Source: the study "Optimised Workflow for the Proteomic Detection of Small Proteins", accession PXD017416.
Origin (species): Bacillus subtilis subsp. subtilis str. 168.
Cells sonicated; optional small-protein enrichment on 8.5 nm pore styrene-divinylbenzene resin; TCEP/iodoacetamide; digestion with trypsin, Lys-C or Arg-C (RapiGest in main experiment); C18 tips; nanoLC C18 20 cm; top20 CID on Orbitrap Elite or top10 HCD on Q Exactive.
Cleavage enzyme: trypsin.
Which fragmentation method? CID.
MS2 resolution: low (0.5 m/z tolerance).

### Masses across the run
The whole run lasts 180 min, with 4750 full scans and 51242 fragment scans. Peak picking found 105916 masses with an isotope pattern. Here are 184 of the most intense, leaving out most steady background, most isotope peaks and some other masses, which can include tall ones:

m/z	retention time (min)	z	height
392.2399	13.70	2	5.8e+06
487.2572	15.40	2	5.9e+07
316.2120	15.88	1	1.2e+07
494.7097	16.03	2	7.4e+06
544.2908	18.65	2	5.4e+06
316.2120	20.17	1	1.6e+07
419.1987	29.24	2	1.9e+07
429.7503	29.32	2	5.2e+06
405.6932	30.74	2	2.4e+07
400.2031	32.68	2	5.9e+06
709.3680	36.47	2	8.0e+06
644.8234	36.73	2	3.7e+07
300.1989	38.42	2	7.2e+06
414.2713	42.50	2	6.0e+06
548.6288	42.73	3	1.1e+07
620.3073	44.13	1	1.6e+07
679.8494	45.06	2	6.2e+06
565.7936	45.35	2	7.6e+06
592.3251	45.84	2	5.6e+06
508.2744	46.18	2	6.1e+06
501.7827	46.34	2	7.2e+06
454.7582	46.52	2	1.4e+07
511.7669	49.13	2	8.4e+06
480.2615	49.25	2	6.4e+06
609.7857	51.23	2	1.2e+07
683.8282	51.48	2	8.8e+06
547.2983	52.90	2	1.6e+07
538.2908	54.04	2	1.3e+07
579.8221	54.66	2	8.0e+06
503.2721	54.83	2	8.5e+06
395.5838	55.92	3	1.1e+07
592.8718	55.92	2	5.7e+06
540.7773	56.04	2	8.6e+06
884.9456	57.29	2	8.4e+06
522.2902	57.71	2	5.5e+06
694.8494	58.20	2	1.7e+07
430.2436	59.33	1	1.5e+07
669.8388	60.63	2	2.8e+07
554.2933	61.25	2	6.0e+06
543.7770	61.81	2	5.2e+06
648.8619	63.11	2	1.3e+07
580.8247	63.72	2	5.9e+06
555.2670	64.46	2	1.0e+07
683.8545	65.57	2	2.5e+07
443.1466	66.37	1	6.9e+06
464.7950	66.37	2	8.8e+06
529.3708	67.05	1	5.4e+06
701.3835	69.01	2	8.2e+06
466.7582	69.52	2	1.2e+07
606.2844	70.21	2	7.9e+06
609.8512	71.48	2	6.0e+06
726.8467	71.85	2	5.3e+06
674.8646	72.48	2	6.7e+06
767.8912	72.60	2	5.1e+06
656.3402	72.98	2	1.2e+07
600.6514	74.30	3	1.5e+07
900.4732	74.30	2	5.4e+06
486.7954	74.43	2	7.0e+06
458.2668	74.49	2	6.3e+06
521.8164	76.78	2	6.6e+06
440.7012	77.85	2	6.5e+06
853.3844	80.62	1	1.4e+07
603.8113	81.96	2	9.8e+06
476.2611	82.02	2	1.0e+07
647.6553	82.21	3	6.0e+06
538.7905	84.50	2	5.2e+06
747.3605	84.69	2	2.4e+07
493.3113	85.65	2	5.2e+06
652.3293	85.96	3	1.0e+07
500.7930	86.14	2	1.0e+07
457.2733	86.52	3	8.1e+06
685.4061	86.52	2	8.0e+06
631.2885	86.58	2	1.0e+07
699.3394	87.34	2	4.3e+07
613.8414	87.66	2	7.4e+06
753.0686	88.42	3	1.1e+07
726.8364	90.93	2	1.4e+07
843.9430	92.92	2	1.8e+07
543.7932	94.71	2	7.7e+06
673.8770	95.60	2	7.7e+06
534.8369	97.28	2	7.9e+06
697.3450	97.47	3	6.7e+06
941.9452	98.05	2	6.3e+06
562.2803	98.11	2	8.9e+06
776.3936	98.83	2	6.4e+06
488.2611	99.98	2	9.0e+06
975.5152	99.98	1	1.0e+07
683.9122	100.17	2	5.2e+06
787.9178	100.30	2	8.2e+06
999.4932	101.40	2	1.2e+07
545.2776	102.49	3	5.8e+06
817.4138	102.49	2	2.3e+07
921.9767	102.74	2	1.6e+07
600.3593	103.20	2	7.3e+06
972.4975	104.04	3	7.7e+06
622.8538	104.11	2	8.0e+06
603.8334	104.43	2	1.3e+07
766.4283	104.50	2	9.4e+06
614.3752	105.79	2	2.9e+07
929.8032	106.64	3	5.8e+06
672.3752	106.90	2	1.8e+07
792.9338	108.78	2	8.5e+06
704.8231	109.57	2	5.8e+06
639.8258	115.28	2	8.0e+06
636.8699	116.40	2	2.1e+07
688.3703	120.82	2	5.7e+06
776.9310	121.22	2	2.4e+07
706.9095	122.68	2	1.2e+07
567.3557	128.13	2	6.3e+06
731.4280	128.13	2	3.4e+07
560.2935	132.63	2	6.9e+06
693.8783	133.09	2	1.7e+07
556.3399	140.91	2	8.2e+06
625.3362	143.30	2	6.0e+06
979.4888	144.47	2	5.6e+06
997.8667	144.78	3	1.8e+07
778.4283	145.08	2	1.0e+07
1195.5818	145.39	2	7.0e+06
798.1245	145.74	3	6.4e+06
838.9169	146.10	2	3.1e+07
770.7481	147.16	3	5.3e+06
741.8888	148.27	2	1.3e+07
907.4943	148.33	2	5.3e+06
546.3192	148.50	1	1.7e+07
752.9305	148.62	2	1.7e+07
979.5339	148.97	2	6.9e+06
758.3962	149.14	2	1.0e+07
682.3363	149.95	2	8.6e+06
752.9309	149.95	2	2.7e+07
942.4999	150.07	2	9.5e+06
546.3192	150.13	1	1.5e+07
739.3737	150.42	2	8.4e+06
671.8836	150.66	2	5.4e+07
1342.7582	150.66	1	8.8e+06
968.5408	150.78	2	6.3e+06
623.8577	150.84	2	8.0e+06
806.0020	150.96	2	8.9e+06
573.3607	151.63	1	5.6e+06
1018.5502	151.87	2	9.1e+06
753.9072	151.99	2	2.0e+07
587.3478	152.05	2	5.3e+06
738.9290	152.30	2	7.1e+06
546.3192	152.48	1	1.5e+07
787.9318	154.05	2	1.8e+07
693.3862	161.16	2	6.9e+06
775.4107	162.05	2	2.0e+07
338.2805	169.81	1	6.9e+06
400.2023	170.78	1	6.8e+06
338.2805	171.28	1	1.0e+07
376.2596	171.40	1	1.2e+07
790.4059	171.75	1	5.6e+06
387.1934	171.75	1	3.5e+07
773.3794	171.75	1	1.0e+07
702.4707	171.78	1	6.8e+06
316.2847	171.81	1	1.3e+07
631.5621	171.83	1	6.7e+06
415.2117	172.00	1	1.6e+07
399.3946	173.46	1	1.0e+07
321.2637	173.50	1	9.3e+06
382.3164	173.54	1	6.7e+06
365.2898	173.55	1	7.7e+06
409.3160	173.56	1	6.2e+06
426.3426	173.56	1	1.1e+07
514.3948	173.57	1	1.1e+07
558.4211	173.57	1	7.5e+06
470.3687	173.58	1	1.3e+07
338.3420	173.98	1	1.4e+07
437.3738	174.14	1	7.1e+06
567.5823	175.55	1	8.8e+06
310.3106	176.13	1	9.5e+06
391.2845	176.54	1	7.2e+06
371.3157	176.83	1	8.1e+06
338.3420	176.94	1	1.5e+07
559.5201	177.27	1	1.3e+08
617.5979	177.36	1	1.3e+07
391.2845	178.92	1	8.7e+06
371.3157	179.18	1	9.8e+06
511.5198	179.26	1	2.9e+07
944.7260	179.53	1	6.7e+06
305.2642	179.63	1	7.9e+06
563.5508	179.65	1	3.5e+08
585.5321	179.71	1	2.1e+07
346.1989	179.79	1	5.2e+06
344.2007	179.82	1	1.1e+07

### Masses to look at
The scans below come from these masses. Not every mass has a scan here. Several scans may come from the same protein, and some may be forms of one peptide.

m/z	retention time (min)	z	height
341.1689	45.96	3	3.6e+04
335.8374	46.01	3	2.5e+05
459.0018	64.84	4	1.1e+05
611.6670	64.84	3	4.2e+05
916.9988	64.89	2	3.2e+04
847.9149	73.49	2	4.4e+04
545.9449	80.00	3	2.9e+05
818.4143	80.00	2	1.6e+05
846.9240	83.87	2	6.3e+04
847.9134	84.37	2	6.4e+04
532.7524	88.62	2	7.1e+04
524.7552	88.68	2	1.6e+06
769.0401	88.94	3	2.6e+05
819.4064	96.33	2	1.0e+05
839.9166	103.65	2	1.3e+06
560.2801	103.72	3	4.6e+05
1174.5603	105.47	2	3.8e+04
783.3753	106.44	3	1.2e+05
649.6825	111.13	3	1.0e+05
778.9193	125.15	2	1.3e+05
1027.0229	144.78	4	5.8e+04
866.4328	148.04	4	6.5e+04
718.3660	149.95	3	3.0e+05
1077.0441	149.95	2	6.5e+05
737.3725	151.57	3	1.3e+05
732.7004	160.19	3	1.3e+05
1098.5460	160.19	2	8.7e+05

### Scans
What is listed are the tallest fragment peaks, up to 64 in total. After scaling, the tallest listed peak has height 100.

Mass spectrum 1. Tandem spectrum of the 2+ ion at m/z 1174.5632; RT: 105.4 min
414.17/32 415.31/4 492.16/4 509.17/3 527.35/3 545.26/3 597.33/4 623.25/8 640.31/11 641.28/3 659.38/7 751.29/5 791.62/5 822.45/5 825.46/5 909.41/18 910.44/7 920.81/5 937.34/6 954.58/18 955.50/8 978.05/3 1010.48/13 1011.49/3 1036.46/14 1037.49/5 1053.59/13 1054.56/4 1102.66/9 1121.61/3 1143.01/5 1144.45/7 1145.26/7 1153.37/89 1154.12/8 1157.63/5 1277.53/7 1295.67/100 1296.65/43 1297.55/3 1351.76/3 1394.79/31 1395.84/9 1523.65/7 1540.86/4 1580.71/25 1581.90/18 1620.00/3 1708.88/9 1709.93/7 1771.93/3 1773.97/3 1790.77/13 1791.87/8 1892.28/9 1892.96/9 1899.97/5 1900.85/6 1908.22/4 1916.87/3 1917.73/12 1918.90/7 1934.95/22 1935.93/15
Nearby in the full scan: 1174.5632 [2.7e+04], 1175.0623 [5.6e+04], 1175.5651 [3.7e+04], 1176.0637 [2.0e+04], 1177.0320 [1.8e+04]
Peak assignments:
y4+	414.17
y5+ +I	527.35
y7+ +YT	791.62
y11+	1295.67
y12+ +V	1394.79
y13+ +E	1523.65
y14+ +G	1580.71
y15+ +K	1708.88
y16++ +M	920.81
y19++ +SYN	1102.66
b4+	509.17
b5+ +M	640.31
b7+ +KG	825.46
b9+ +EV	1053.59
b16+	1934.95
b4-NH3+	492.16
b5-NH3+	623.25
b6-NH3+	751.29
b8-NH3+	937.34
b9-NH3+	1036.46
b13-NH3+	1540.86
b16-H2O+	1916.87
b16-NH3+	1917.73
y8+ or b8+	954.58
y4+ isotope	415.31
b5+ isotope	641.28
b9-NH3+ isotope	1037.49
b9+ isotope	1054.56
y11+ isotope	1296.65
y12+ isotope	1395.84
y14+ isotope	1581.90
y15+ isotope	1709.93
b16-NH3+ isotope	1918.90
b16+ isotope	1935.93
Putative peptide: [+43.0058]-TSYNMKGEVPEDYYTIPLGK (0.85); else something unlisted (0.15)
From: Acetoin:2,6-dichlorophenolindophenol oxidoreductase subunit beta (acoB, O34591)

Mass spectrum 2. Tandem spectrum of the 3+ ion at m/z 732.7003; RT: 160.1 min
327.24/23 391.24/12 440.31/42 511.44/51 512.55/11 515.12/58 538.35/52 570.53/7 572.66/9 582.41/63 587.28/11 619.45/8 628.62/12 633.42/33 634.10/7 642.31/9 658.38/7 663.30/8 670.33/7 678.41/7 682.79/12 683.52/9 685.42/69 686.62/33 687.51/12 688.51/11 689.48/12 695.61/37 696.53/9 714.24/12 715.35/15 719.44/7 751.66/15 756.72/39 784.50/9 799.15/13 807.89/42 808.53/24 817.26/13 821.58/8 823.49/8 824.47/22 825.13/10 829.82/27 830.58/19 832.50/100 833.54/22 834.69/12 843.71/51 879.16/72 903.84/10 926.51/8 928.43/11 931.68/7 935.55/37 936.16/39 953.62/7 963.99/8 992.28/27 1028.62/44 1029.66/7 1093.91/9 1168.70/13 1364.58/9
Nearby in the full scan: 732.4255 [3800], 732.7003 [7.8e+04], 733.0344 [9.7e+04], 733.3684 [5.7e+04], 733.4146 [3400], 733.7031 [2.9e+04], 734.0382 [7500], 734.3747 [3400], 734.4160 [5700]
Peak assignments:
y3+ +EDK	391.24
y4+ +F	538.35
y5+ +F	685.42
y6+ +F	832.50
y7+ +V	931.68
y8+ +P	1028.62
y8++	515.12
y9++ +D	572.66
y12++ +EDN	751.66
y13++ +I	807.89
y14++ +A	843.71
y15++ +A	879.16
y16++ +L	935.55
y17++ +L	992.28
b3+ +[+43.0058]-GLL	327.24
b4+ +L	440.31
b5+ +A	511.44
b6+ +A	582.41
b7+ +I	695.61
b8+ +E	824.47
b11+ +DND	1168.70
b12++ +P	633.42
b14++ +VF	756.72
b16++ +FF	903.84
y13-H2O++	799.15
y16-H2O++	926.51
b5+ isotope	512.55
b7+ isotope	696.53
y6+ isotope	833.54
y8+ isotope	1029.66
Putative peptide: [+43.0058]-GLLLAAIEDNDPVFFFEDK (0.90)
From: Acetoin:2,6-dichlorophenolindophenol oxidoreductase subunit beta (acoB, O34591)

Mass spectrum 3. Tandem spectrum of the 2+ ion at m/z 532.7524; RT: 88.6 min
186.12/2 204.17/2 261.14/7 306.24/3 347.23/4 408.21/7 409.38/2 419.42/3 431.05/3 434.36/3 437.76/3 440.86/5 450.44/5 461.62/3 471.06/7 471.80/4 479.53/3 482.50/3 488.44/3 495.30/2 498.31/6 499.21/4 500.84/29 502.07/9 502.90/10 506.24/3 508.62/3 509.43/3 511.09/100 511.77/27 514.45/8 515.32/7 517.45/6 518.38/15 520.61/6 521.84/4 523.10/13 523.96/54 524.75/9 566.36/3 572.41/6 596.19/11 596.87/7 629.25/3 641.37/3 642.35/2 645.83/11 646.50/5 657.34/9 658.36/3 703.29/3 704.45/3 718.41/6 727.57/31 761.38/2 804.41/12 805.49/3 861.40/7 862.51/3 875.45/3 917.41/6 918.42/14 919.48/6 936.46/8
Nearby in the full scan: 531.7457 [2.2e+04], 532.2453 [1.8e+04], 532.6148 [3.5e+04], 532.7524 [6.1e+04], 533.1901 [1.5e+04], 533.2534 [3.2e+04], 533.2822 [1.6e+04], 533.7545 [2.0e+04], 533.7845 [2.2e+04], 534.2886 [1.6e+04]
Peak assignments:
y2+ +GK	204.17
y3+ +G	261.14
y4+ +F	408.21
y6+ +YM[+15.9949]	718.41
y7++ +R	437.76
b2+ +[+43.0058]-FR	347.23
b4+ +YM[+15.9949]	657.34
b5+ +F	804.41
b6+ +G	861.40
b7+ +G	918.42
y2-H2O+	186.12
p-H2O++	523.96
y4+ isotope	409.38
b4+ isotope	658.36
b5+ isotope	805.49
b6+ isotope	862.51
b7+ isotope	919.48
Putative peptide: [+43.0058]-FRYM[+15.9949]FGGK (0.80); else something unlisted (0.20)
From: Acetoin:2,6-dichlorophenolindophenol oxidoreductase subunit beta (acoB, O34591), if the peptide is right

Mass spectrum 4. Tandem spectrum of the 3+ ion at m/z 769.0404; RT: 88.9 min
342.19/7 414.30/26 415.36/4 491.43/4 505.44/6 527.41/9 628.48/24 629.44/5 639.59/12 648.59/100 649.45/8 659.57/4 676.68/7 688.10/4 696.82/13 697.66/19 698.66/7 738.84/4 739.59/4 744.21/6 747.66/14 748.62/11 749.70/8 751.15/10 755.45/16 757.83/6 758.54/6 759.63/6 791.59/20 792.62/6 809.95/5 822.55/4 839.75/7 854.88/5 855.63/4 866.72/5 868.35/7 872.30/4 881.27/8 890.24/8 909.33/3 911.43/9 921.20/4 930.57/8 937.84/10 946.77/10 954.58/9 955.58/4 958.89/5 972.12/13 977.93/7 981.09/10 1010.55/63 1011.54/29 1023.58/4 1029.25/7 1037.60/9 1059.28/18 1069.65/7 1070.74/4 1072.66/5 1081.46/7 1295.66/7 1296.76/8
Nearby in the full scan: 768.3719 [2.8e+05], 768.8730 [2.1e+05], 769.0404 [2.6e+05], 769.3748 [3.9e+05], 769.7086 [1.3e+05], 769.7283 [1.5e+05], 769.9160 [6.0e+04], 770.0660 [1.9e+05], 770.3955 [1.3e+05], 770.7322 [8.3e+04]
Against scan 1, the neutral mass is about 43.01 Da lighter. The peaks in common include that scan's y4+, y5+, y7+ and y11+. Shifted by that mass: scan 1's b9+ to 1010.55.
Peak assignments:
y4+	414.30
y5+ +I	527.41
y6+ +T	628.48
y7+ +Y	791.59
y8+ +Y	954.58
y9+ +D	1069.65
y11+ +PE	1295.66
y11++	648.59
y18++	1059.28
b8+	911.43
b9+ +V	1010.55
b13++	757.83
b16++ +YTI	946.77
y11-H2O++	639.59
y4+ isotope	415.36
y6+ isotope	629.44
y7+ isotope	792.62
y8+ isotope	955.58
b9+ isotope	1011.54
y9+ isotope	1070.74
Putative peptide: TSYNMKGEVPEDYYTIPLGK (0.99)
From: Acetoin:2,6-dichlorophenolindophenol oxidoreductase subunit beta (acoB, O34591)

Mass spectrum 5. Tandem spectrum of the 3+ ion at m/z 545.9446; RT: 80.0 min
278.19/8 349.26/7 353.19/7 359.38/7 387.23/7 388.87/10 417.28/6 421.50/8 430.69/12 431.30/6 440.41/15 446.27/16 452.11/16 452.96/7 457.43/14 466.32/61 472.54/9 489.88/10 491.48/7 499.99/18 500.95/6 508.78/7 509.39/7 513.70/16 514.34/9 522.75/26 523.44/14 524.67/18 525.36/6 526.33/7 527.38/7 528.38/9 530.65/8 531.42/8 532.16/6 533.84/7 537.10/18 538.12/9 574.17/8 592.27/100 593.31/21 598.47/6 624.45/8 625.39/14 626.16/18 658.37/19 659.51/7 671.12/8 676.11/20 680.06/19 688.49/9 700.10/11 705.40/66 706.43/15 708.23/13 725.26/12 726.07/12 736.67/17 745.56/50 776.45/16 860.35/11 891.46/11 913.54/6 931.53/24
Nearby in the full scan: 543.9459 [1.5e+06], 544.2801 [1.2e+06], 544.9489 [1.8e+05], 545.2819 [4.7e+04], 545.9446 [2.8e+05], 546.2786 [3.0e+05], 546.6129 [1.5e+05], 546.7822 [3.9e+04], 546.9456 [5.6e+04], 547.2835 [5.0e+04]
Peak assignments:
y2+ +MK	278.19
y3+ +A	349.26
y5+ +NE	592.27
y6+ +I	705.40
y6++	353.19
y7+ +A	776.45
y7++	388.87
y8+ +D	891.46
y8++	446.27
y9++ +S	489.88
b4+	440.41
b5+ +S	527.38
b6+ +M	658.37
b8++ +SD	430.69
b9+ +A	931.53
b9++	466.32
b13++	680.06
b14++ +M	745.56
b5-H2O+	509.39
b9-H2O+	913.54
b9-H2O++	457.43
b10++ or y14+++	522.75
y5+ isotope	593.31
b6+ isotope	659.51
y6+ isotope	706.43
Putative peptide: ARVISMSDAINEAMK (0.99)
From: Acetoin:2,6-dichlorophenolindophenol oxidoreductase subunit beta (acoB, O34591)

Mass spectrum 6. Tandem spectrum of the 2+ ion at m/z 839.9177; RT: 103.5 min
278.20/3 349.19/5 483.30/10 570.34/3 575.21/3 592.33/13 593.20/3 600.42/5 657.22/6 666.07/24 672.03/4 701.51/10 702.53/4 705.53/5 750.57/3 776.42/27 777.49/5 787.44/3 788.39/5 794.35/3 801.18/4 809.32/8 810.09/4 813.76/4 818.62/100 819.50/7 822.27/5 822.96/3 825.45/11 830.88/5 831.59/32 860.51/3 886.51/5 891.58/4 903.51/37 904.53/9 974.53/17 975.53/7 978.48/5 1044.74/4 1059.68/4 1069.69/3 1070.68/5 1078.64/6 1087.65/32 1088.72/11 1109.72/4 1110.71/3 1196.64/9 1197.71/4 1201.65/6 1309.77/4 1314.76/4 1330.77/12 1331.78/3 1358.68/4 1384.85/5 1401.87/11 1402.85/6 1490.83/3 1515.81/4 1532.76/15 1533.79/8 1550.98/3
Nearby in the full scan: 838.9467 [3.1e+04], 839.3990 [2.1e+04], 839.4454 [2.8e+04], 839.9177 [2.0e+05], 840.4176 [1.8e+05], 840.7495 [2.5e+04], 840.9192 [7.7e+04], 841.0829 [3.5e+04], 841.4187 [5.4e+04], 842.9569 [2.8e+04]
Compared with scan 5, this peptide measures about 43.01 Da heavier. The peaks in common include that scan's y2+, y3+, y5+, y6+, y7+ and y8+. Shifted by that mass: that scan's b4+ to 483.30, b5+ to 570.34, b6+ to 701.51, b9+ to 974.53.
Peak assignments:
y2+ +MK	278.20
y3+ +A	349.19
y5+ +NE	592.33
y6+ +I	705.53
y7+ +A	776.42
y8+ +D	891.58
y9+ +S	978.48
y11+ +SM	1196.64
y12+ +I	1309.77
b4+	483.30
b5+ +S	570.34
b6+ +M	701.51
b7+ +S	788.39
b8+ +D	903.51
b9+ +A	974.53
b10+ +I	1087.65
b11+ +N	1201.65
b12+ +E	1330.77
b12++	666.07
b13+ +A	1401.87
b14+ +M	1532.76
y5-NH3+	575.21
b8-NH3+	886.51
b10-H2O+	1069.69
b10-NH3+	1070.68
b13-NH3+	1384.85
b14-NH3+	1515.81
a10+	1059.68
y5+ isotope	593.20
b6+ isotope	702.53
y7+ isotope	777.49
b8+ isotope	904.53
b9+ isotope	975.53
b10+ isotope	1088.72
y11+ isotope	1197.71
b12+ isotope	1331.78
b13+ isotope	1402.85
b14+ isotope	1533.79
Putative peptide: [+43.0058]-ARVISMSDAINEAMK (0.85); else something unlisted (0.15)
From: Acetoin:2,6-dichlorophenolindophenol oxidoreductase subunit beta (acoB, O34591)

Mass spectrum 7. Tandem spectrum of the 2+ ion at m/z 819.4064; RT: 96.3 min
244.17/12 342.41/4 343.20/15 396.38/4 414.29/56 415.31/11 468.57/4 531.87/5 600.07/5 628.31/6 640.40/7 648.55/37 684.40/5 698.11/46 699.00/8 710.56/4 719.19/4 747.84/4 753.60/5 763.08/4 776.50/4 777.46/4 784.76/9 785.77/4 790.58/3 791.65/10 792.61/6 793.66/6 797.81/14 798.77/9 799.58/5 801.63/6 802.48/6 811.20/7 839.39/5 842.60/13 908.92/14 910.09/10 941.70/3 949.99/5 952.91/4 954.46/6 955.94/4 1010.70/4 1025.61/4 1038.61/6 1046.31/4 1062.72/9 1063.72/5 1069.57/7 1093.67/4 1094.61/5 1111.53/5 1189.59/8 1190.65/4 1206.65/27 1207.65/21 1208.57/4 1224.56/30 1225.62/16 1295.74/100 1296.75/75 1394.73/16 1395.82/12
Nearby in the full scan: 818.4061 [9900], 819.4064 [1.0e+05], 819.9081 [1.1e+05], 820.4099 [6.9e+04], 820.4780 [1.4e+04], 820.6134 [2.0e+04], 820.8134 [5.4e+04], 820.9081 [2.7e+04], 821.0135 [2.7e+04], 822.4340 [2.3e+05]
Compared with scan 4, the neutral mass is about 667.30 Da lighter. The peaks in common include that scan's y4+, y6+, y7+, y8+, y9+, y11+ and y11++. Shifted by that mass: scan 4's b8+ to 244.17 (b2+ here), b9+ to 343.20 (b3+ here).
Peak assignments:
y4+	414.29
y6+ +TI	628.31
y7+ +Y	791.65
y8+ +Y	954.46
y9+ +D	1069.57
y11+ +PE	1295.74
y11++	648.55
y12+ +V	1394.73
y12++	698.11
b2+ +[+57.0215]-GE	244.17
b3+ +V	343.20
b6+ +PED	684.40
b9+ +YYT	1111.53
b10+ +I	1224.56
b10-H2O+	1206.65
y4+ isotope	415.31
y7+ isotope	792.61
b10-H2O+ isotope	1207.65
b10+ isotope	1225.62
y11+ isotope	1296.75
y12+ isotope	1395.82
Putative peptide: [+57.0215]-GEVPEDYYTIPLGK (0.70); else something unlisted (0.30)
From: Acetoin:2,6-dichlorophenolindophenol oxidoreductase subunit beta (acoB, O34591), if the peptide is right

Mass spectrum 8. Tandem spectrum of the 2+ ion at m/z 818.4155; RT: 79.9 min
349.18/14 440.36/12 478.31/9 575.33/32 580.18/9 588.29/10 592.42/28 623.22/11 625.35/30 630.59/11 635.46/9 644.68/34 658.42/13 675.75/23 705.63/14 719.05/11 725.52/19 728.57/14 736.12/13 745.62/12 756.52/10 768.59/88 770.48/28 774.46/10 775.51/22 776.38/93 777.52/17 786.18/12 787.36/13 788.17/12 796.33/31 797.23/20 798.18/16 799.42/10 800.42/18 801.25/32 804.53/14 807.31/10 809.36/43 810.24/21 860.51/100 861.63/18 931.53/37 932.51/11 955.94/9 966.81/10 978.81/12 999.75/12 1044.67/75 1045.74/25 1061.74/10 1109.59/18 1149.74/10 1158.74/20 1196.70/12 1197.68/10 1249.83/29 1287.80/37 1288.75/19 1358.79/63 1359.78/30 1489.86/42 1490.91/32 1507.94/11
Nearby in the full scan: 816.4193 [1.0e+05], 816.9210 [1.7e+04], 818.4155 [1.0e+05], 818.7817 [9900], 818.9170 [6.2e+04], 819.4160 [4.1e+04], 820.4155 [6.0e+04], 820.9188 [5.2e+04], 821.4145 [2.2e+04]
Same neutral mass as scan 5, in a different charge state and at about the same time. Recurring here: that scan's b4+, b6+, b9+, y3+, y5+ and y7+.
Peak assignments:
y3+ +AMK	349.18
y4+ +E	478.31
y5+ +N	592.42
y7+ +AI	776.38
y10+ +MSD	1109.59
y11+ +S	1196.70
b4+	440.36
b6+ +SM	658.42
b8+ +SD	860.51
b9+ +A	931.53
b10+ +I	1044.67
b11+ +N	1158.74
b12+ +E	1287.80
b12++	644.68
b13+ +A	1358.79
b14+ +M	1489.86
y5-NH3+	575.33
b7-NH3+	728.57
b7+ or b14++	745.62
p-H2O++	809.36
y7+ isotope	777.52
b8+ isotope	861.63
b9+ isotope	932.51
b10+ isotope	1045.74
y11+ isotope	1197.68
b12+ isotope	1288.75
b13+ isotope	1359.78
b14+ isotope	1490.91
Putative peptide: ARVISMSDAINEAMK (0.99)
From: Acetoin:2,6-dichlorophenolindophenol oxidoreductase subunit beta (acoB, O34591)

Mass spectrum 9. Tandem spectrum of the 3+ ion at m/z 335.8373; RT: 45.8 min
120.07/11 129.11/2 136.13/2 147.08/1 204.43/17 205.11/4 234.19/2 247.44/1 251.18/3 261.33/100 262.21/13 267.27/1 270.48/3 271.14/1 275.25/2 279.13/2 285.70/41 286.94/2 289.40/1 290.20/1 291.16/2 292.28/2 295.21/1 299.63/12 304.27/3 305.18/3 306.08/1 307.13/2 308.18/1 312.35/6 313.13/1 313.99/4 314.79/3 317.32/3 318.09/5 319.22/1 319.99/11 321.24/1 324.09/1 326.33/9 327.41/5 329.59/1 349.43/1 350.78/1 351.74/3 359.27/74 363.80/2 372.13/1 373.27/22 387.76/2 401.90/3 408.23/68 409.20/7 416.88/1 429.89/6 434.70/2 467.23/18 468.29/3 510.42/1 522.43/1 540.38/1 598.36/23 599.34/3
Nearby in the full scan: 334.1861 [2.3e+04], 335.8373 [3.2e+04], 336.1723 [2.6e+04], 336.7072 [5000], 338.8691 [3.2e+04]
Peak assignments:
y3+ +GGK	261.33
y4+ +F	408.23
y6++ +YM	351.74
y7++ +R	429.89
b2+ +FR	304.27
b3+ +Y	467.23
b4+ +M	598.36
b4++	299.63
b5++ +F	373.27
b6++ +G	401.90
y2+ or y4++	204.43
immonium F	120.07
immonium Y	136.13
y4+ isotope	409.20
b3+ isotope	468.29
b4+ isotope	599.34
Putative peptide: FRYMFGGK (0.99)
From: Acetoin:2,6-dichlorophenolindophenol oxidoreductase subunit beta (acoB, O34591)

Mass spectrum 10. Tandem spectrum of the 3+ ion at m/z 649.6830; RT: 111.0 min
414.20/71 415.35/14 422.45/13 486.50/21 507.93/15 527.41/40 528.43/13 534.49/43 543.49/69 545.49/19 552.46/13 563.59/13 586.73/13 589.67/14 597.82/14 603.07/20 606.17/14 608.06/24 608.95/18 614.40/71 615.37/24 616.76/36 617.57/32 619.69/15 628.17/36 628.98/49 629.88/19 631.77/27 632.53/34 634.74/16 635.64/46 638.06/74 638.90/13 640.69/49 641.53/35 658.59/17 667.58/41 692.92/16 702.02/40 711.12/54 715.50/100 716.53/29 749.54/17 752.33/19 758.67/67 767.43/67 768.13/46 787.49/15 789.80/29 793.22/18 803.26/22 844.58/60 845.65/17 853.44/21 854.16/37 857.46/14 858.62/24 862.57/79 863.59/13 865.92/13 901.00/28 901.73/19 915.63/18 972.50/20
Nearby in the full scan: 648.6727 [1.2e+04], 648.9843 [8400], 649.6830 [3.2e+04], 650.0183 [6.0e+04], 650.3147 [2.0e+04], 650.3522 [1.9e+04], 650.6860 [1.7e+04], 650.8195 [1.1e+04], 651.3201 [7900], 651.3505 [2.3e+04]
Peak assignments:
y4+	414.20
y5+ +I	527.41
y6+ +S	614.40
y7+ +T	715.50
y8+ +F	862.57
b7+	752.33
b9+ +YG	972.50
b10++ +L	543.49
b11++ +F	616.76
b12++ +T	667.58
b13++ +S	711.12
b14++ +I	767.43
b16++ +PG	844.58
b17++ +L	901.00
y4+ isotope	415.35
y5+ isotope	528.43
y6+ isotope	615.37
y7+ isotope	716.53
y8+ isotope	863.59
Putative peptide: AQHSQSLYGLFTSIPGLK (0.99)
From: Acetoin:2,6-dichlorophenolindophenol oxidoreductase subunit beta (acoB, O34591)

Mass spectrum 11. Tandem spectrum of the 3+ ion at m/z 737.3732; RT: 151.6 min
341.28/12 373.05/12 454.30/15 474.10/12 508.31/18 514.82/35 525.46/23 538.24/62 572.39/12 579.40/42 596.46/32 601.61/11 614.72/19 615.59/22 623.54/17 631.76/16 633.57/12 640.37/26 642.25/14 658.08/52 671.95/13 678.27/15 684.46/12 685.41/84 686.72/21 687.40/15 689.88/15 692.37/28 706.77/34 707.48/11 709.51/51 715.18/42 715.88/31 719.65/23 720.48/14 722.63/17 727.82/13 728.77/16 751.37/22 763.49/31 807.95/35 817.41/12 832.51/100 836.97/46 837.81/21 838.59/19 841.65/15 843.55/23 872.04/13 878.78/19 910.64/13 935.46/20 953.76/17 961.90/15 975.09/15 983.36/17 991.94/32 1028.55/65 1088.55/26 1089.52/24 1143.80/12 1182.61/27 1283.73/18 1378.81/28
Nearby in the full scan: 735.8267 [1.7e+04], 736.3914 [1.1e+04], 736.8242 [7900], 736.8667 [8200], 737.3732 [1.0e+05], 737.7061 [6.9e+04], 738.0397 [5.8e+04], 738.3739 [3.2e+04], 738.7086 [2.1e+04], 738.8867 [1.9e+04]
Against scan 2, this peptide measures about 14.02 Da heavier. Shared peaks include that scan's y8+, y8++, y9++, y12++, y13++, y14++, y16++ and y17++. Moved by the same mass: that scan's b3+ to 341.28, b4+ to 454.30, b5+ to 525.46, b6+ to 596.46, b7+ to 709.51.
Peak assignments:
y4+	538.24
y5+ +F	685.41
y6+ +F	832.51
y8+ +PV	1028.55
y8++	514.82
y9++ +D	572.39
y12++ +EDN	751.37
y13++ +I	807.95
y14++ +A	843.55
y16++ +LA	935.46
y17++ +L	991.94
b3+ +[+57.0215]-GLL	341.28
b4+ +L	454.30
b5+ +A	525.46
b6+ +A	596.46
b7+ +I	709.51
b11+	1182.61
b12++ +P	640.37
b13+ +V	1378.81
b13++	689.88
b14++ +F	763.49
b15++ +F	836.97
b16++ +F	910.64
b17++ +E	975.09
Putative peptide: [+57.0215]-GLLLAAIEDNDPVFFFEDK (0.60); else something unlisted (0.40)
From: Acetoin:2,6-dichlorophenolindophenol oxidoreductase subunit beta (acoB, O34591), if the peptide is right

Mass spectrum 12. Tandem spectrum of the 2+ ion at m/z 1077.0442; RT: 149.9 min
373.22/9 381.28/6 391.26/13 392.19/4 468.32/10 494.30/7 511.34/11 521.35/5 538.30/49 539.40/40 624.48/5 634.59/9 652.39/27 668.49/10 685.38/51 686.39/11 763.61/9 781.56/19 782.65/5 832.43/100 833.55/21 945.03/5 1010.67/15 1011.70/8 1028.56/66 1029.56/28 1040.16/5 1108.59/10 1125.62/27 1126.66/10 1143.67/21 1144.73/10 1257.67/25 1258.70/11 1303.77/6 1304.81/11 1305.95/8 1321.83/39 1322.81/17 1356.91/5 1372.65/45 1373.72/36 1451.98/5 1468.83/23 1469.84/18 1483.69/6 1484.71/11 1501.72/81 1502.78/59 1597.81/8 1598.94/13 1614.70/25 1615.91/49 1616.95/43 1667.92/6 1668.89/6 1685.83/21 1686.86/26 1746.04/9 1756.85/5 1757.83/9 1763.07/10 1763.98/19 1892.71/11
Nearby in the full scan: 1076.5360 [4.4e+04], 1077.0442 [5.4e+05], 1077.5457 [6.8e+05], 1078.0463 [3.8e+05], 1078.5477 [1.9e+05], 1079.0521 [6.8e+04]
Relative to scan 2, this peptide measures about 43.01 Da lighter. The peaks in common include that scan's y3+, y4+, y5+, y6+ and y8+. Moved by the same mass: that scan's b5+ to 468.32, b7+ to 652.39, b8+ to 781.56, b11+ to 1125.62.
Peak assignments:
y3+ +EDK	391.26
y4+ +F	538.30
y5+ +F	685.38
y6+ +F	832.43
y8+ +PV	1028.56
y9+ +D	1143.67
y10+ +N	1257.67
y11+ +D	1372.65
y12+ +E	1501.72
y13+ +I	1614.70
y14+ +A	1685.83
y15+ +A	1756.85
b5+	468.32
b7+ +AI	652.39
b8+ +E	781.56
b10+ +DN	1010.67
b11+ +D	1125.62
b13+ +PV	1321.83
b14+ +F	1468.83
b15+ +F	1615.91
b16+ +F	1763.07
y3-H2O+	373.22
y12-H2O+	1483.69
y12-NH3+	1484.71
y14-H2O+	1667.92
b7-H2O+	634.59
b8-H2O+	763.61
b11-NH3+	1108.59
b13-H2O+	1303.77
b13-NH3+	1304.81
b14-NH3+	1451.98
b15-NH3+	1598.94
a6+	511.34
a7+	624.48
y3+ isotope	392.19
y5+ isotope	686.39
b8+ isotope	782.65
y6+ isotope	833.55
b10+ isotope	1011.70
y8+ isotope	1029.56
b11+ isotope	1126.66
y9+ isotope	1144.73
y10+ isotope	1258.70
b13-NH3+ isotope	1305.95
b13+ isotope	1322.81
y11+ isotope	1373.72
b14+ isotope	1469.84
y12+ isotope	1502.78
b15+ isotope	1616.95
y14+ isotope	1686.86
Putative peptide: GLLLAAIEDNDPVFFFEDK (0.99)
From: Acetoin:2,6-dichlorophenolindophenol oxidoreductase subunit beta (acoB, O34591)

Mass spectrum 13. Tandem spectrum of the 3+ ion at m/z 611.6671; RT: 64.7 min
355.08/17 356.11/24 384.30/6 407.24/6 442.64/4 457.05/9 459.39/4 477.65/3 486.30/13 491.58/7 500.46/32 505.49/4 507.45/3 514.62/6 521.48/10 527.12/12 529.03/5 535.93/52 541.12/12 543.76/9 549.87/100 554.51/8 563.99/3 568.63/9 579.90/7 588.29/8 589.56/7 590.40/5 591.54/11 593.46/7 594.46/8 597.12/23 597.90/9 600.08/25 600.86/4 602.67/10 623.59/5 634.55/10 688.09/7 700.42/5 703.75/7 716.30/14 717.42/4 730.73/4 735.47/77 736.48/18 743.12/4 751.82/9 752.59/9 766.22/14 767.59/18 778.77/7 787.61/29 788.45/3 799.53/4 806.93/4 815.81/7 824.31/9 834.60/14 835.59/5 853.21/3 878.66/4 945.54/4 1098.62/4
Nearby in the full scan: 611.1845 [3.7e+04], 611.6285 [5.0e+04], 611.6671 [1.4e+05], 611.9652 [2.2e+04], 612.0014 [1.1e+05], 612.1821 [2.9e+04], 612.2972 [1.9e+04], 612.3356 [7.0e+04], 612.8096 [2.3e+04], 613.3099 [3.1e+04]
Peak assignments:
y5+	521.48
y6+ +L	634.55
y7+ +T	735.47
y8+ +V	834.60
y13++	703.75
y14++ +K	767.59
y15++ +I	824.31
b9++	500.46
b10+ +V	1098.62
b14++	766.22
b7-H2O+	752.59
b10-H2O++	541.12
b11-H2O++	591.54
b10++ or y15+++	549.87
y7+ isotope	736.48
y8+ isotope	835.59
Putative peptide: ADIKREGNDVTLFAVGK (0.99)
From: Acetoin:2,6-dichlorophenolindophenol oxidoreductase subunit beta (acoB, O34591)

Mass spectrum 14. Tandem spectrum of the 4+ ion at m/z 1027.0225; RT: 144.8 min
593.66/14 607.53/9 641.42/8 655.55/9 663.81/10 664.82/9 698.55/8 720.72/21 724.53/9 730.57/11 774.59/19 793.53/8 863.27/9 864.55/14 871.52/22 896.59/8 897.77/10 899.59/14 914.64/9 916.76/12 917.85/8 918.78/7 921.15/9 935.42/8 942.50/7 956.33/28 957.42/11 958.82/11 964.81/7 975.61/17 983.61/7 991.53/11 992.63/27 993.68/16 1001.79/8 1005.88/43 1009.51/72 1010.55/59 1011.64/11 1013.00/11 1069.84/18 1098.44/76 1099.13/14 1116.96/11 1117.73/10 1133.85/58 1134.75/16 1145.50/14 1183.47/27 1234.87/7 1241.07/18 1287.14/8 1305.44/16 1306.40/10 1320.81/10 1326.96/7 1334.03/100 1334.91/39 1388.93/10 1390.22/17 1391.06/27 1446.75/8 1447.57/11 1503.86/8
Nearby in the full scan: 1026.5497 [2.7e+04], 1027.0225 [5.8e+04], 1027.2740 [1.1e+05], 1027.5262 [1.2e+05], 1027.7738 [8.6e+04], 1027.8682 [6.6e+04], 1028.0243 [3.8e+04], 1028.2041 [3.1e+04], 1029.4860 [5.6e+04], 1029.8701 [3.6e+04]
Peak assignments:
y8+	730.57
y9+ +W	916.76
y19++	1005.88
y21++ +GA	1069.84
y22++ +G	1098.44
y24++ +VA	1183.47
y25++ +D	1241.07
y26++ +E	1305.44
y27++ +G	1334.03
y28++ +I	1390.22
y29++ +L	1446.75
y29+++	964.81
b10++	607.53
b11+ +L	1326.96
b11++	663.81
b12++ +I	720.72
b17++	956.33
b19++ +GG	1013.00
b35+++	1234.87
y9-NH3+	899.59
b8-H2O+	983.61
y23++ or b22++	1133.85
y9+ isotope	917.85
Putative peptide: [+43.0058]-LAMRKDENVLLIGEDVAGGAAVDHLQDDEAWGGVLGVTK (0.70); else something unlisted (0.30)
From: Acetoin:2,6-dichlorophenolindophenol oxidoreductase subunit beta (acoB, O34591), if the peptide is right

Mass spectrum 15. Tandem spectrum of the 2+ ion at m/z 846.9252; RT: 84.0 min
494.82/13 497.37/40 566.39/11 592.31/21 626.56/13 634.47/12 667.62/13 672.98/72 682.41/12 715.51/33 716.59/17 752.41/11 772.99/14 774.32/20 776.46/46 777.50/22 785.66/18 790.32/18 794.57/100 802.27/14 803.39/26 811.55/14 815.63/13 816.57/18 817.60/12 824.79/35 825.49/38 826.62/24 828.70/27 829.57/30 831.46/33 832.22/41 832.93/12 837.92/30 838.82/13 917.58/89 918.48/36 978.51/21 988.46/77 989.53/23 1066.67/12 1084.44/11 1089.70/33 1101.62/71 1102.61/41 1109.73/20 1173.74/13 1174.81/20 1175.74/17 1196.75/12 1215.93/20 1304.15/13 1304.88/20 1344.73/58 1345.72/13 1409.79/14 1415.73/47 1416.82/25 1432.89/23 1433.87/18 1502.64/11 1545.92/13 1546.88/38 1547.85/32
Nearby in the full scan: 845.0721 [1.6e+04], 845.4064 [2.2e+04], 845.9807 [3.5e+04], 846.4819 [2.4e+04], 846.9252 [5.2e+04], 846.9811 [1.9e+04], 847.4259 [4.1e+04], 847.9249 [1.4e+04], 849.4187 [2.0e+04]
Peak assignments:
y5+	592.31
y7+ +AI	776.46
y9+ +SD	978.51
b4+	497.37
b6+ +SM	715.51
b8+ +SD	917.58
b9+ +A	988.46
b9++	494.82
b10+ +I	1101.62
b12+ +NE	1344.73
b12++	672.98
b13+ +A	1415.73
b14+ +M	1546.88
b5-H2O+	566.39
p-H2O++	837.92
b6+ isotope	716.59
y7+ isotope	777.50
b8+ isotope	918.48
b9+ isotope	989.53
b10+ isotope	1102.61
b12+ isotope	1345.72
b13+ isotope	1416.82
b14+ isotope	1547.85
Putative peptide: [+57.0215]-ARVISMSDAINEAMK (0.25); else something unlisted (0.75)
From: Acetoin:2,6-dichlorophenolindophenol oxidoreductase subunit beta (acoB, O34591), if the peptide is right

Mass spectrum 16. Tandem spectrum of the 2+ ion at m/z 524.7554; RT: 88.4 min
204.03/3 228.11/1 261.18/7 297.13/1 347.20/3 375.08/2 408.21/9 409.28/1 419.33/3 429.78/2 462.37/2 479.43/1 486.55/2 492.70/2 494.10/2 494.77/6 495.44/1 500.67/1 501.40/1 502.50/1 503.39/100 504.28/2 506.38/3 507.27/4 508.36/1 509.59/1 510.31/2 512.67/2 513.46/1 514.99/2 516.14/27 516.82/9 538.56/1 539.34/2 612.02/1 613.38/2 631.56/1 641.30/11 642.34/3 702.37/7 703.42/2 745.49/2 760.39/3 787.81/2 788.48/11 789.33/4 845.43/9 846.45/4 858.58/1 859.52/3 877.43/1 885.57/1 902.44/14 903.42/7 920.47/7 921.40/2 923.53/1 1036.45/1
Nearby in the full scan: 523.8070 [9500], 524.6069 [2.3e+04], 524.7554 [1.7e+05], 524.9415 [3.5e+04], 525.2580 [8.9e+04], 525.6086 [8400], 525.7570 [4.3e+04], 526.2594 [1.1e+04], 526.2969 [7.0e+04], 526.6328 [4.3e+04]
Compared with scan 9, this peptide measures about 43.01 Da heavier. The peaks in common include that scan's y3+ and y4+. Shifted by that mass: that scan's b2+ to 347.20, b3+ to 510.31, b4+ to 641.30.
Peak assignments:
y2+ +GK	204.03
y3+ +G	261.18
y4+ +F	408.21
y5+ +M	539.34
y6+ +Y	702.37
b2+ +[+43.0058]-FR	347.20
b3+ +Y	510.31
b4+ +M	641.30
b5+ +F	788.48
b6+ +G	845.43
b7+ +G	902.44
a5+	760.39
y4+ isotope	409.28
b4+ isotope	642.34
y6+ isotope	703.42
b5+ isotope	789.33
b6+ isotope	846.45
b7+ isotope	903.42
Putative peptide: [+43.0058]-FRYMFGGK (0.85); else something unlisted (0.15)
From: Acetoin:2,6-dichlorophenolindophenol oxidoreductase subunit beta (acoB, O34591)

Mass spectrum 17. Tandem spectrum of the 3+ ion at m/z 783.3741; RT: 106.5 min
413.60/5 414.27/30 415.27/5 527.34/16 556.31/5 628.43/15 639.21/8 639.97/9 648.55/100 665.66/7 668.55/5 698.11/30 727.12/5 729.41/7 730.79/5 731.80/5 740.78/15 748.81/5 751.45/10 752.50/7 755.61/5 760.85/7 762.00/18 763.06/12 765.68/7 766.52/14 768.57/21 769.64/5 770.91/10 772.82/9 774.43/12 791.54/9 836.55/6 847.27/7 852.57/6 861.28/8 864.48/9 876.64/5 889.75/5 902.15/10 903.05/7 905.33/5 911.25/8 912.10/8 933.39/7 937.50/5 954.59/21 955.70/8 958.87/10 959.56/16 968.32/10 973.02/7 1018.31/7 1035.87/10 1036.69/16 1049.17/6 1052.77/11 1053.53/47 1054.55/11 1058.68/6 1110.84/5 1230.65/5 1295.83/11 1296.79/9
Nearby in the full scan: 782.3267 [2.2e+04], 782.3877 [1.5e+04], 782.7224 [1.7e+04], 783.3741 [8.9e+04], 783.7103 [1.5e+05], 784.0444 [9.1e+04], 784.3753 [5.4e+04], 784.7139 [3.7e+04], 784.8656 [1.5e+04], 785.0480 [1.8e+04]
Peak assignments:
y4+	414.27
y5+ +I	527.34
y6+ +T	628.43
y7+ +Y	791.54
y8+ +Y	954.59
y11+ +PED	1295.83
y11++	648.55
y15++	876.64
b6+	768.57
b9+ +GEV	1053.53
b14++	861.28
b15++ +T	911.25
b16++ +I	968.32
y7-NH3+	774.43
b6-NH3+	751.45
y12++ or b12++	698.11
y4+ isotope	415.27
b6+ isotope	769.64
y8+ isotope	955.70
b9+ isotope	1054.55
y11+ isotope	1296.79
Putative peptide: TSYNMK[+43.0058]GEVPEDYYTIPLGK (0.45); else [+43.0058]-TSYNMKGEVPEDYYTIPLGK (0.45); else something unlisted (0.10)
The site of the modification is ambiguous.
From: Acetoin:2,6-dichlorophenolindophenol oxidoreductase subunit beta (acoB, O34591)

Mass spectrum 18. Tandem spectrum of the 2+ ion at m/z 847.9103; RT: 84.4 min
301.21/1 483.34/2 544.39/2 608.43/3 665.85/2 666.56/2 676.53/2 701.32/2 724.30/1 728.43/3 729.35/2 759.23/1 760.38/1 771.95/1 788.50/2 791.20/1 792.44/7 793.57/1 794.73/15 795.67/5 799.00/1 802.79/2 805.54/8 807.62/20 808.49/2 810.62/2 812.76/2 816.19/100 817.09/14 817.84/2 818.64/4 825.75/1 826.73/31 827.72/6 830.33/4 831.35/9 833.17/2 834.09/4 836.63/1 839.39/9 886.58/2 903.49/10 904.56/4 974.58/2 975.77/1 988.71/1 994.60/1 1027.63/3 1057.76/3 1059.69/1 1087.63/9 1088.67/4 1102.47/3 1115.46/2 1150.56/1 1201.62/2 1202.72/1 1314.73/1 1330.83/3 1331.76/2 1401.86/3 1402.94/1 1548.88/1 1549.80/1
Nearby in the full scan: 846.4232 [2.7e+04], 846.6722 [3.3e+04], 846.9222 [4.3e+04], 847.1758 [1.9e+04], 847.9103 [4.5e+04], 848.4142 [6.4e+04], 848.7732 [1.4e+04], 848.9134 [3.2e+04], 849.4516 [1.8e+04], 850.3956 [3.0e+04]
Peak assignments:
y5+	608.43
y7+ +AI	792.44
b4+	483.34
b8+	903.49
b9+ +A	974.58
b10+ +I	1087.63
b11+ +N	1201.62
b12+ +E	1330.83
b13+ +A	1401.86
y7+ isotope	793.57
b8+ isotope	904.56
b9+ isotope	975.77
b10+ isotope	1088.67
b11+ isotope	1202.72
b12+ isotope	1331.76
b13+ isotope	1402.94
Putative peptide: [+43.0058]-ARVISMSDAINEAM[+15.9949]K (0.25); else something unlisted (0.75)
From: Acetoin:2,6-dichlorophenolindophenol oxidoreductase subunit beta (acoB, O34591), if the peptide is right

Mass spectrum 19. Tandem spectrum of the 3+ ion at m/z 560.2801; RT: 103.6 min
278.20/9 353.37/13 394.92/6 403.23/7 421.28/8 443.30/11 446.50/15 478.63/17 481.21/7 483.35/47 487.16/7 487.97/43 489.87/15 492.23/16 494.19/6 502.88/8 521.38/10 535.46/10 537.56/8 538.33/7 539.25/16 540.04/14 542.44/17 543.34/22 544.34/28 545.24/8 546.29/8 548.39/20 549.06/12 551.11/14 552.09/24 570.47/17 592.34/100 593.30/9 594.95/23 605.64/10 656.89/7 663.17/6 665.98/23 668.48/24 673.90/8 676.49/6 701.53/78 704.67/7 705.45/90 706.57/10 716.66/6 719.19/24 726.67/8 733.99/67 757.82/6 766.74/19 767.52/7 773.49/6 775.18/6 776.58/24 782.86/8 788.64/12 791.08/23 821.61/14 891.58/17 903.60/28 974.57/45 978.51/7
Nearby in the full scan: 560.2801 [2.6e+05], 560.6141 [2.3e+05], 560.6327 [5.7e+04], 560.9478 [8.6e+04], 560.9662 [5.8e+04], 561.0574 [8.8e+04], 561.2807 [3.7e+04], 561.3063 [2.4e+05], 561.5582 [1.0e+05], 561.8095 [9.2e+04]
The same neutral mass as scan 6, in a different charge state and at about the same time. The peaks in common include scan 6's b9+, b12++, y2+, y5+, y6+, y7+, y8+ and y9+.
Peak assignments:
y2+ +MK	278.20
y5+ +NEA	592.34
y6+ +I	705.45
y7+ +A	776.58
y8+ +D	891.58
y8++	446.50
y9+ +S	978.51
y9++	489.87
b4+	483.35
b5+ +S	570.47
b7+ +MS	788.64
b7++	394.92
b8+ +D	903.60
b9+ +A	974.57
b9++	487.97
b10++ +I	544.34
b12++ +NE	665.98
b8-H2O++	443.30
b10-H2O++	535.46
a5+	542.44
b3-NH3+ or y6++	353.37
b6+ or b13++	701.53
y5+ isotope	593.30
y6+ isotope	706.57
Putative peptide: [+43.0058]-ARVISMSDAINEAMK (0.85); else something unlisted (0.15)
From: Acetoin:2,6-dichlorophenolindophenol oxidoreductase subunit beta (acoB, O34591)

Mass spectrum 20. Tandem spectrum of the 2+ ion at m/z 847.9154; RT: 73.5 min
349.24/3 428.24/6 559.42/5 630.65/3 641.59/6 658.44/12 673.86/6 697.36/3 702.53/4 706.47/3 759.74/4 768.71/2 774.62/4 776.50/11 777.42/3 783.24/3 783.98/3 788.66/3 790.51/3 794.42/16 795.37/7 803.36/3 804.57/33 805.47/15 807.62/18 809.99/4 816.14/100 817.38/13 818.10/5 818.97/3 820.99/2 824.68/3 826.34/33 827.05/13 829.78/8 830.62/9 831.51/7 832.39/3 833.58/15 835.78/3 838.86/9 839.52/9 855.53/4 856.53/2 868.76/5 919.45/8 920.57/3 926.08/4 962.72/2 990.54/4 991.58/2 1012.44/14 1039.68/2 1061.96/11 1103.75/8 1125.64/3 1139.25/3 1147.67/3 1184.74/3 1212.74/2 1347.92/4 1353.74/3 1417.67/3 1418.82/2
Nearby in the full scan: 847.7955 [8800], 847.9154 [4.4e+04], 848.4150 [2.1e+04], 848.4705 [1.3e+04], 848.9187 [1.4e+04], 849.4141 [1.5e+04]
Relative to scan 6, this peptide measures about 16.00 Da heavier. Shared peaks include scan 6's y3+ and y7+. Shifted by that mass: that scan's b7+ to 804.57, b8+ to 919.45, b9+ to 990.54, b10+ to 1103.75, b13+ to 1417.67.
Peak assignments:
y3+ +AMK	349.24
y7+	776.50
y10+ +M[+15.9949]SD	1125.64
y11+ +S	1212.74
b7+	804.57
b8+ +D	919.45
b9+ +A	990.54
b10+ +I	1103.75
b13+ +NEA	1417.67
p-H2O++	838.86
y7+ isotope	777.42
b7+ isotope	805.47
b8+ isotope	920.57
b9+ isotope	991.58
b13+ isotope	1418.82
Putative peptide: [+43.0058]-ARVISM[+15.9949]SDAINEAMK (0.80); else something unlisted (0.20)
From: Acetoin:2,6-dichlorophenolindophenol oxidoreductase subunit beta (acoB, O34591), if the peptide is right

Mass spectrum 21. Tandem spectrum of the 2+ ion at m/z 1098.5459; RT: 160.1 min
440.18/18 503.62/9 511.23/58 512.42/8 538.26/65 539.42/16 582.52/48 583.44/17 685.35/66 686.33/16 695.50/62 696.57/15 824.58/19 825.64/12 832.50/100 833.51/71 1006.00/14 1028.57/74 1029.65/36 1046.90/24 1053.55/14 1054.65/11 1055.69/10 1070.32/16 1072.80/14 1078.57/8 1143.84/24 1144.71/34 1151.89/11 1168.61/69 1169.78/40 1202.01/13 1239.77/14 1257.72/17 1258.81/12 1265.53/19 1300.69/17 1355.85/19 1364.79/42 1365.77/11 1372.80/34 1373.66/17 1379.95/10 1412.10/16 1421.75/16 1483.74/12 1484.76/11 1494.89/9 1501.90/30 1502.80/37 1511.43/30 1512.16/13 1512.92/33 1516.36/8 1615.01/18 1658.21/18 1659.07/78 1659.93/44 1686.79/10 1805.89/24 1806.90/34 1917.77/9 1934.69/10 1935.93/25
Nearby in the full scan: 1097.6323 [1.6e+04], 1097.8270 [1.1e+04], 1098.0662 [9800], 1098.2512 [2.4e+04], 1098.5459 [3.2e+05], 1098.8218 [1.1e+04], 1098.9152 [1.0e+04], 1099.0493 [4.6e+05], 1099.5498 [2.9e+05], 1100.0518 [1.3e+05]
Same neutral mass as scan 2, in a different charge state and at about the same time. Shared peaks include that scan's b6+, b7+, b8+, b11+, y4+, y5+, y6+ and y8+.
Peak assignments:
y4+	538.26
y5+ +F	685.35
y6+ +F	832.50
y8+ +PV	1028.57
y10+ +ND	1257.72
y11+ +D	1372.80
y12+ +E	1501.90
y13+ +I	1615.01
b4+	440.18
b5+ +A	511.23
b6+ +A	582.52
b7+ +I	695.50
b8+ +E	824.58
b10+ +DN	1053.55
b11+ +D	1168.61
b12+ +P	1265.53
b13+ +V	1364.79
b15+ +FF	1659.07
b16+ +F	1805.89
b14-NH3+	1494.89
y12-H2O+ or a14+	1483.74
b5+ isotope	512.42
y4+ isotope	539.42
b6+ isotope	583.44
y5+ isotope	686.33
b7+ isotope	696.57
b8+ isotope	825.64
y8+ isotope	1029.65
b10+ isotope	1054.65
b11+ isotope	1169.78
y10+ isotope	1258.81
b13+ isotope	1365.77
y11+ isotope	1373.66
b15+ isotope	1659.93
b16+ isotope	1806.90
Putative peptide: [+43.0058]-GLLLAAIEDNDPVFFFEDK (0.90)
From: Acetoin:2,6-dichlorophenolindophenol oxidoreductase subunit beta (acoB, O34591)

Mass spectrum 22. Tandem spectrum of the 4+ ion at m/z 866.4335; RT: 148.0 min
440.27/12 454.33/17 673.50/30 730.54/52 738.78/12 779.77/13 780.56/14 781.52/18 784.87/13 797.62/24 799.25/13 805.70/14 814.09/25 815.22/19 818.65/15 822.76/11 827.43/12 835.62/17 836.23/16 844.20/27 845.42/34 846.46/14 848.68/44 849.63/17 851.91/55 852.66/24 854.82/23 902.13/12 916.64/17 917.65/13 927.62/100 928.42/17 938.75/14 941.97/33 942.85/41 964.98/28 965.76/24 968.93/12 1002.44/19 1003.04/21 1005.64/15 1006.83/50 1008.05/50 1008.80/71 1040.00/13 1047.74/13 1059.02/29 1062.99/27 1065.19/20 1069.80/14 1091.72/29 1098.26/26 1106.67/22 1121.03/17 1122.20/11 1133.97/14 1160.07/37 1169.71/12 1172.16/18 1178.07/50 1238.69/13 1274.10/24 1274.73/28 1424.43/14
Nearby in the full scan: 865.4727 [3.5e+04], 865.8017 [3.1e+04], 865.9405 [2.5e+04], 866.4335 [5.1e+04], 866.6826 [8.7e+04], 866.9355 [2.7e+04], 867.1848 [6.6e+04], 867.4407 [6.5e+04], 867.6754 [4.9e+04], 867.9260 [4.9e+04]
Peak assignments:
y7+	673.50
y8+ +G	730.54
y9+ +W	916.64
y19++	1005.64
y21++ +GA	1069.80
y22++ +G	1098.26
y23++ +A	1133.97
b7+	797.62
b19++	938.75
b21++ +LQ	1059.02
b24++ +DDE	1238.69
b25++ +A	1274.10
b28++ +WGG	1424.43
b4-H2O+	440.27
b7-NH3+	780.56
a11+	1169.71
y9+ isotope	917.65
Putative peptide: DENVLLIGEDVAGGAAVDHLQDDEAWGGVLGVTK (0.50); else DENVLLIGEDVAGGAAVDHLKDDEAWGGVLGVTK (0.40)
Another sequence also explains some of the peaks.
From: Acetoin:2,6-dichlorophenolindophenol oxidoreductase subunit beta (acoB, O34591), if the peptide is right

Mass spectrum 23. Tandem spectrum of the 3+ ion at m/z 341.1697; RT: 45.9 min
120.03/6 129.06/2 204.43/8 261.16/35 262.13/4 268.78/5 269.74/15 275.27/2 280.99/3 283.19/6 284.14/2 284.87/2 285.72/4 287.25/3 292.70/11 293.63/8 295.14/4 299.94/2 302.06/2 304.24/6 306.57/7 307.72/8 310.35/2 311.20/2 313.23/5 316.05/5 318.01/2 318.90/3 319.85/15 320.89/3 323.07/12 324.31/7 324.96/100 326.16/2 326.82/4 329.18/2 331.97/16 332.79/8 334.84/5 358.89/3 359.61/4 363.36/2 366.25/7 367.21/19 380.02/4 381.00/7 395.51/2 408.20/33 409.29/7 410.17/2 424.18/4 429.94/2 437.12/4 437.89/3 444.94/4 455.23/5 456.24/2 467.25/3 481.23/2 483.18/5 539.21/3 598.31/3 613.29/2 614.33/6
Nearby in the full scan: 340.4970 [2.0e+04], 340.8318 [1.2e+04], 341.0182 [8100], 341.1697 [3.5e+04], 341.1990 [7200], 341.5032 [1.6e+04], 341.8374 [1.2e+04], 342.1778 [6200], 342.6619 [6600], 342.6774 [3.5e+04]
Against scan 9, the neutral mass is about 16.00 Da heavier. The peaks in common include that scan's b2+, b3+, y3+ and y4+. Moved by the same mass: scan 9's b4+ to 614.33.
Peak assignments:
y3+ +GGK	261.16
y4+ +F	408.20
b2+ +FR	304.24
b3+ +Y	467.25
b4+ +M[+15.9949]	614.33
y4++ or y2+	204.43
y4+ isotope	409.29
Putative peptide: FRYM[+15.9949]FGGK (0.99)
From: Acetoin:2,6-dichlorophenolindophenol oxidoreductase subunit beta (acoB, O34591)

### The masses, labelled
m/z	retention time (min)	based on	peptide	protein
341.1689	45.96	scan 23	FRYM[+15.9949]FGGK	acoB
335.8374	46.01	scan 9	FRYMFGGK	acoB
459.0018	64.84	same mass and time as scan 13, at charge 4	ADIKREGNDVTLFAVGK	acoB
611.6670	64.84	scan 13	ADIKREGNDVTLFAVGK	acoB
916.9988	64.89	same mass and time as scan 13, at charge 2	ADIKREGNDVTLFAVGK	acoB
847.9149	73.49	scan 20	[+43.0058]-ARVISM[+15.9949]SDAINEAMK (uncertain)	acoB, if the peptide is right
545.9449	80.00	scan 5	ARVISMSDAINEAMK	acoB
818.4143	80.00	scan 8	ARVISMSDAINEAMK	acoB
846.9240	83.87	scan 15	[+57.0215]-ARVISMSDAINEAMK (only a guess)	acoB, if the peptide is right
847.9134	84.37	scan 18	[+43.0058]-ARVISMSDAINEAM[+15.9949]K (only a guess)	acoB, if the peptide is right
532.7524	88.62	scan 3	[+43.0058]-FRYM[+15.9949]FGGK (uncertain)	acoB, if the peptide is right
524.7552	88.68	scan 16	[+43.0058]-FRYMFGGK	acoB
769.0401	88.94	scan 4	TSYNMKGEVPEDYYTIPLGK	acoB
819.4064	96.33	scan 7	[+57.0215]-GEVPEDYYTIPLGK (uncertain)	acoB, if the peptide is right
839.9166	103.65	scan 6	[+43.0058]-ARVISMSDAINEAMK	acoB
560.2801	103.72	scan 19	[+43.0058]-ARVISMSDAINEAMK	acoB
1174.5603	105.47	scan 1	[+43.0058]-TSYNMKGEVPEDYYTIPLGK	acoB
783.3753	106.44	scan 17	TSYNMK[+43.0058]GEVPEDYYTIPLGK (site uncertain)	acoB
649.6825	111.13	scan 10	AQHSQSLYGLFTSIPGLK	acoB
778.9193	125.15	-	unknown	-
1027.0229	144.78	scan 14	[+43.0058]-LAMRKDENVLLIGEDVAGGAAVDHLQDDEAWGGVLGVTK (uncertain)	acoB, if the peptide is right
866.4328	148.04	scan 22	DENVLLIGEDVAGGAAVDHLQDDEAWGGVLGVTK (only a guess)	acoB, if the peptide is right
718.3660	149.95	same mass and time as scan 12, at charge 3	GLLLAAIEDNDPVFFFEDK	acoB
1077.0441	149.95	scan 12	GLLLAAIEDNDPVFFFEDK	acoB
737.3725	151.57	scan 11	[+57.0215]-GLLLAAIEDNDPVFFFEDK (uncertain)	acoB, if the peptide is right
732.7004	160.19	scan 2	[+43.0058]-GLLLAAIEDNDPVFFFEDK	acoB
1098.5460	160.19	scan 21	[+43.0058]-GLLLAAIEDNDPVFFFEDK	acoB

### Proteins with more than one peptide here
- Scans 1, 2, 4, 5, 6, 8, 9, 10, 12, 13, 16, 17, 19, 21 and 23: 6 peptides of Acetoin:2,6-dichlorophenolindophenol oxidoreductase subunit beta (acoB, O34591). These scans cover residues 2-16, 114-121, 140-157 and 169-224 of its 342 residues. Scans 3, 7, 11, 14, 15, 18, 20 and 22 may belong here too.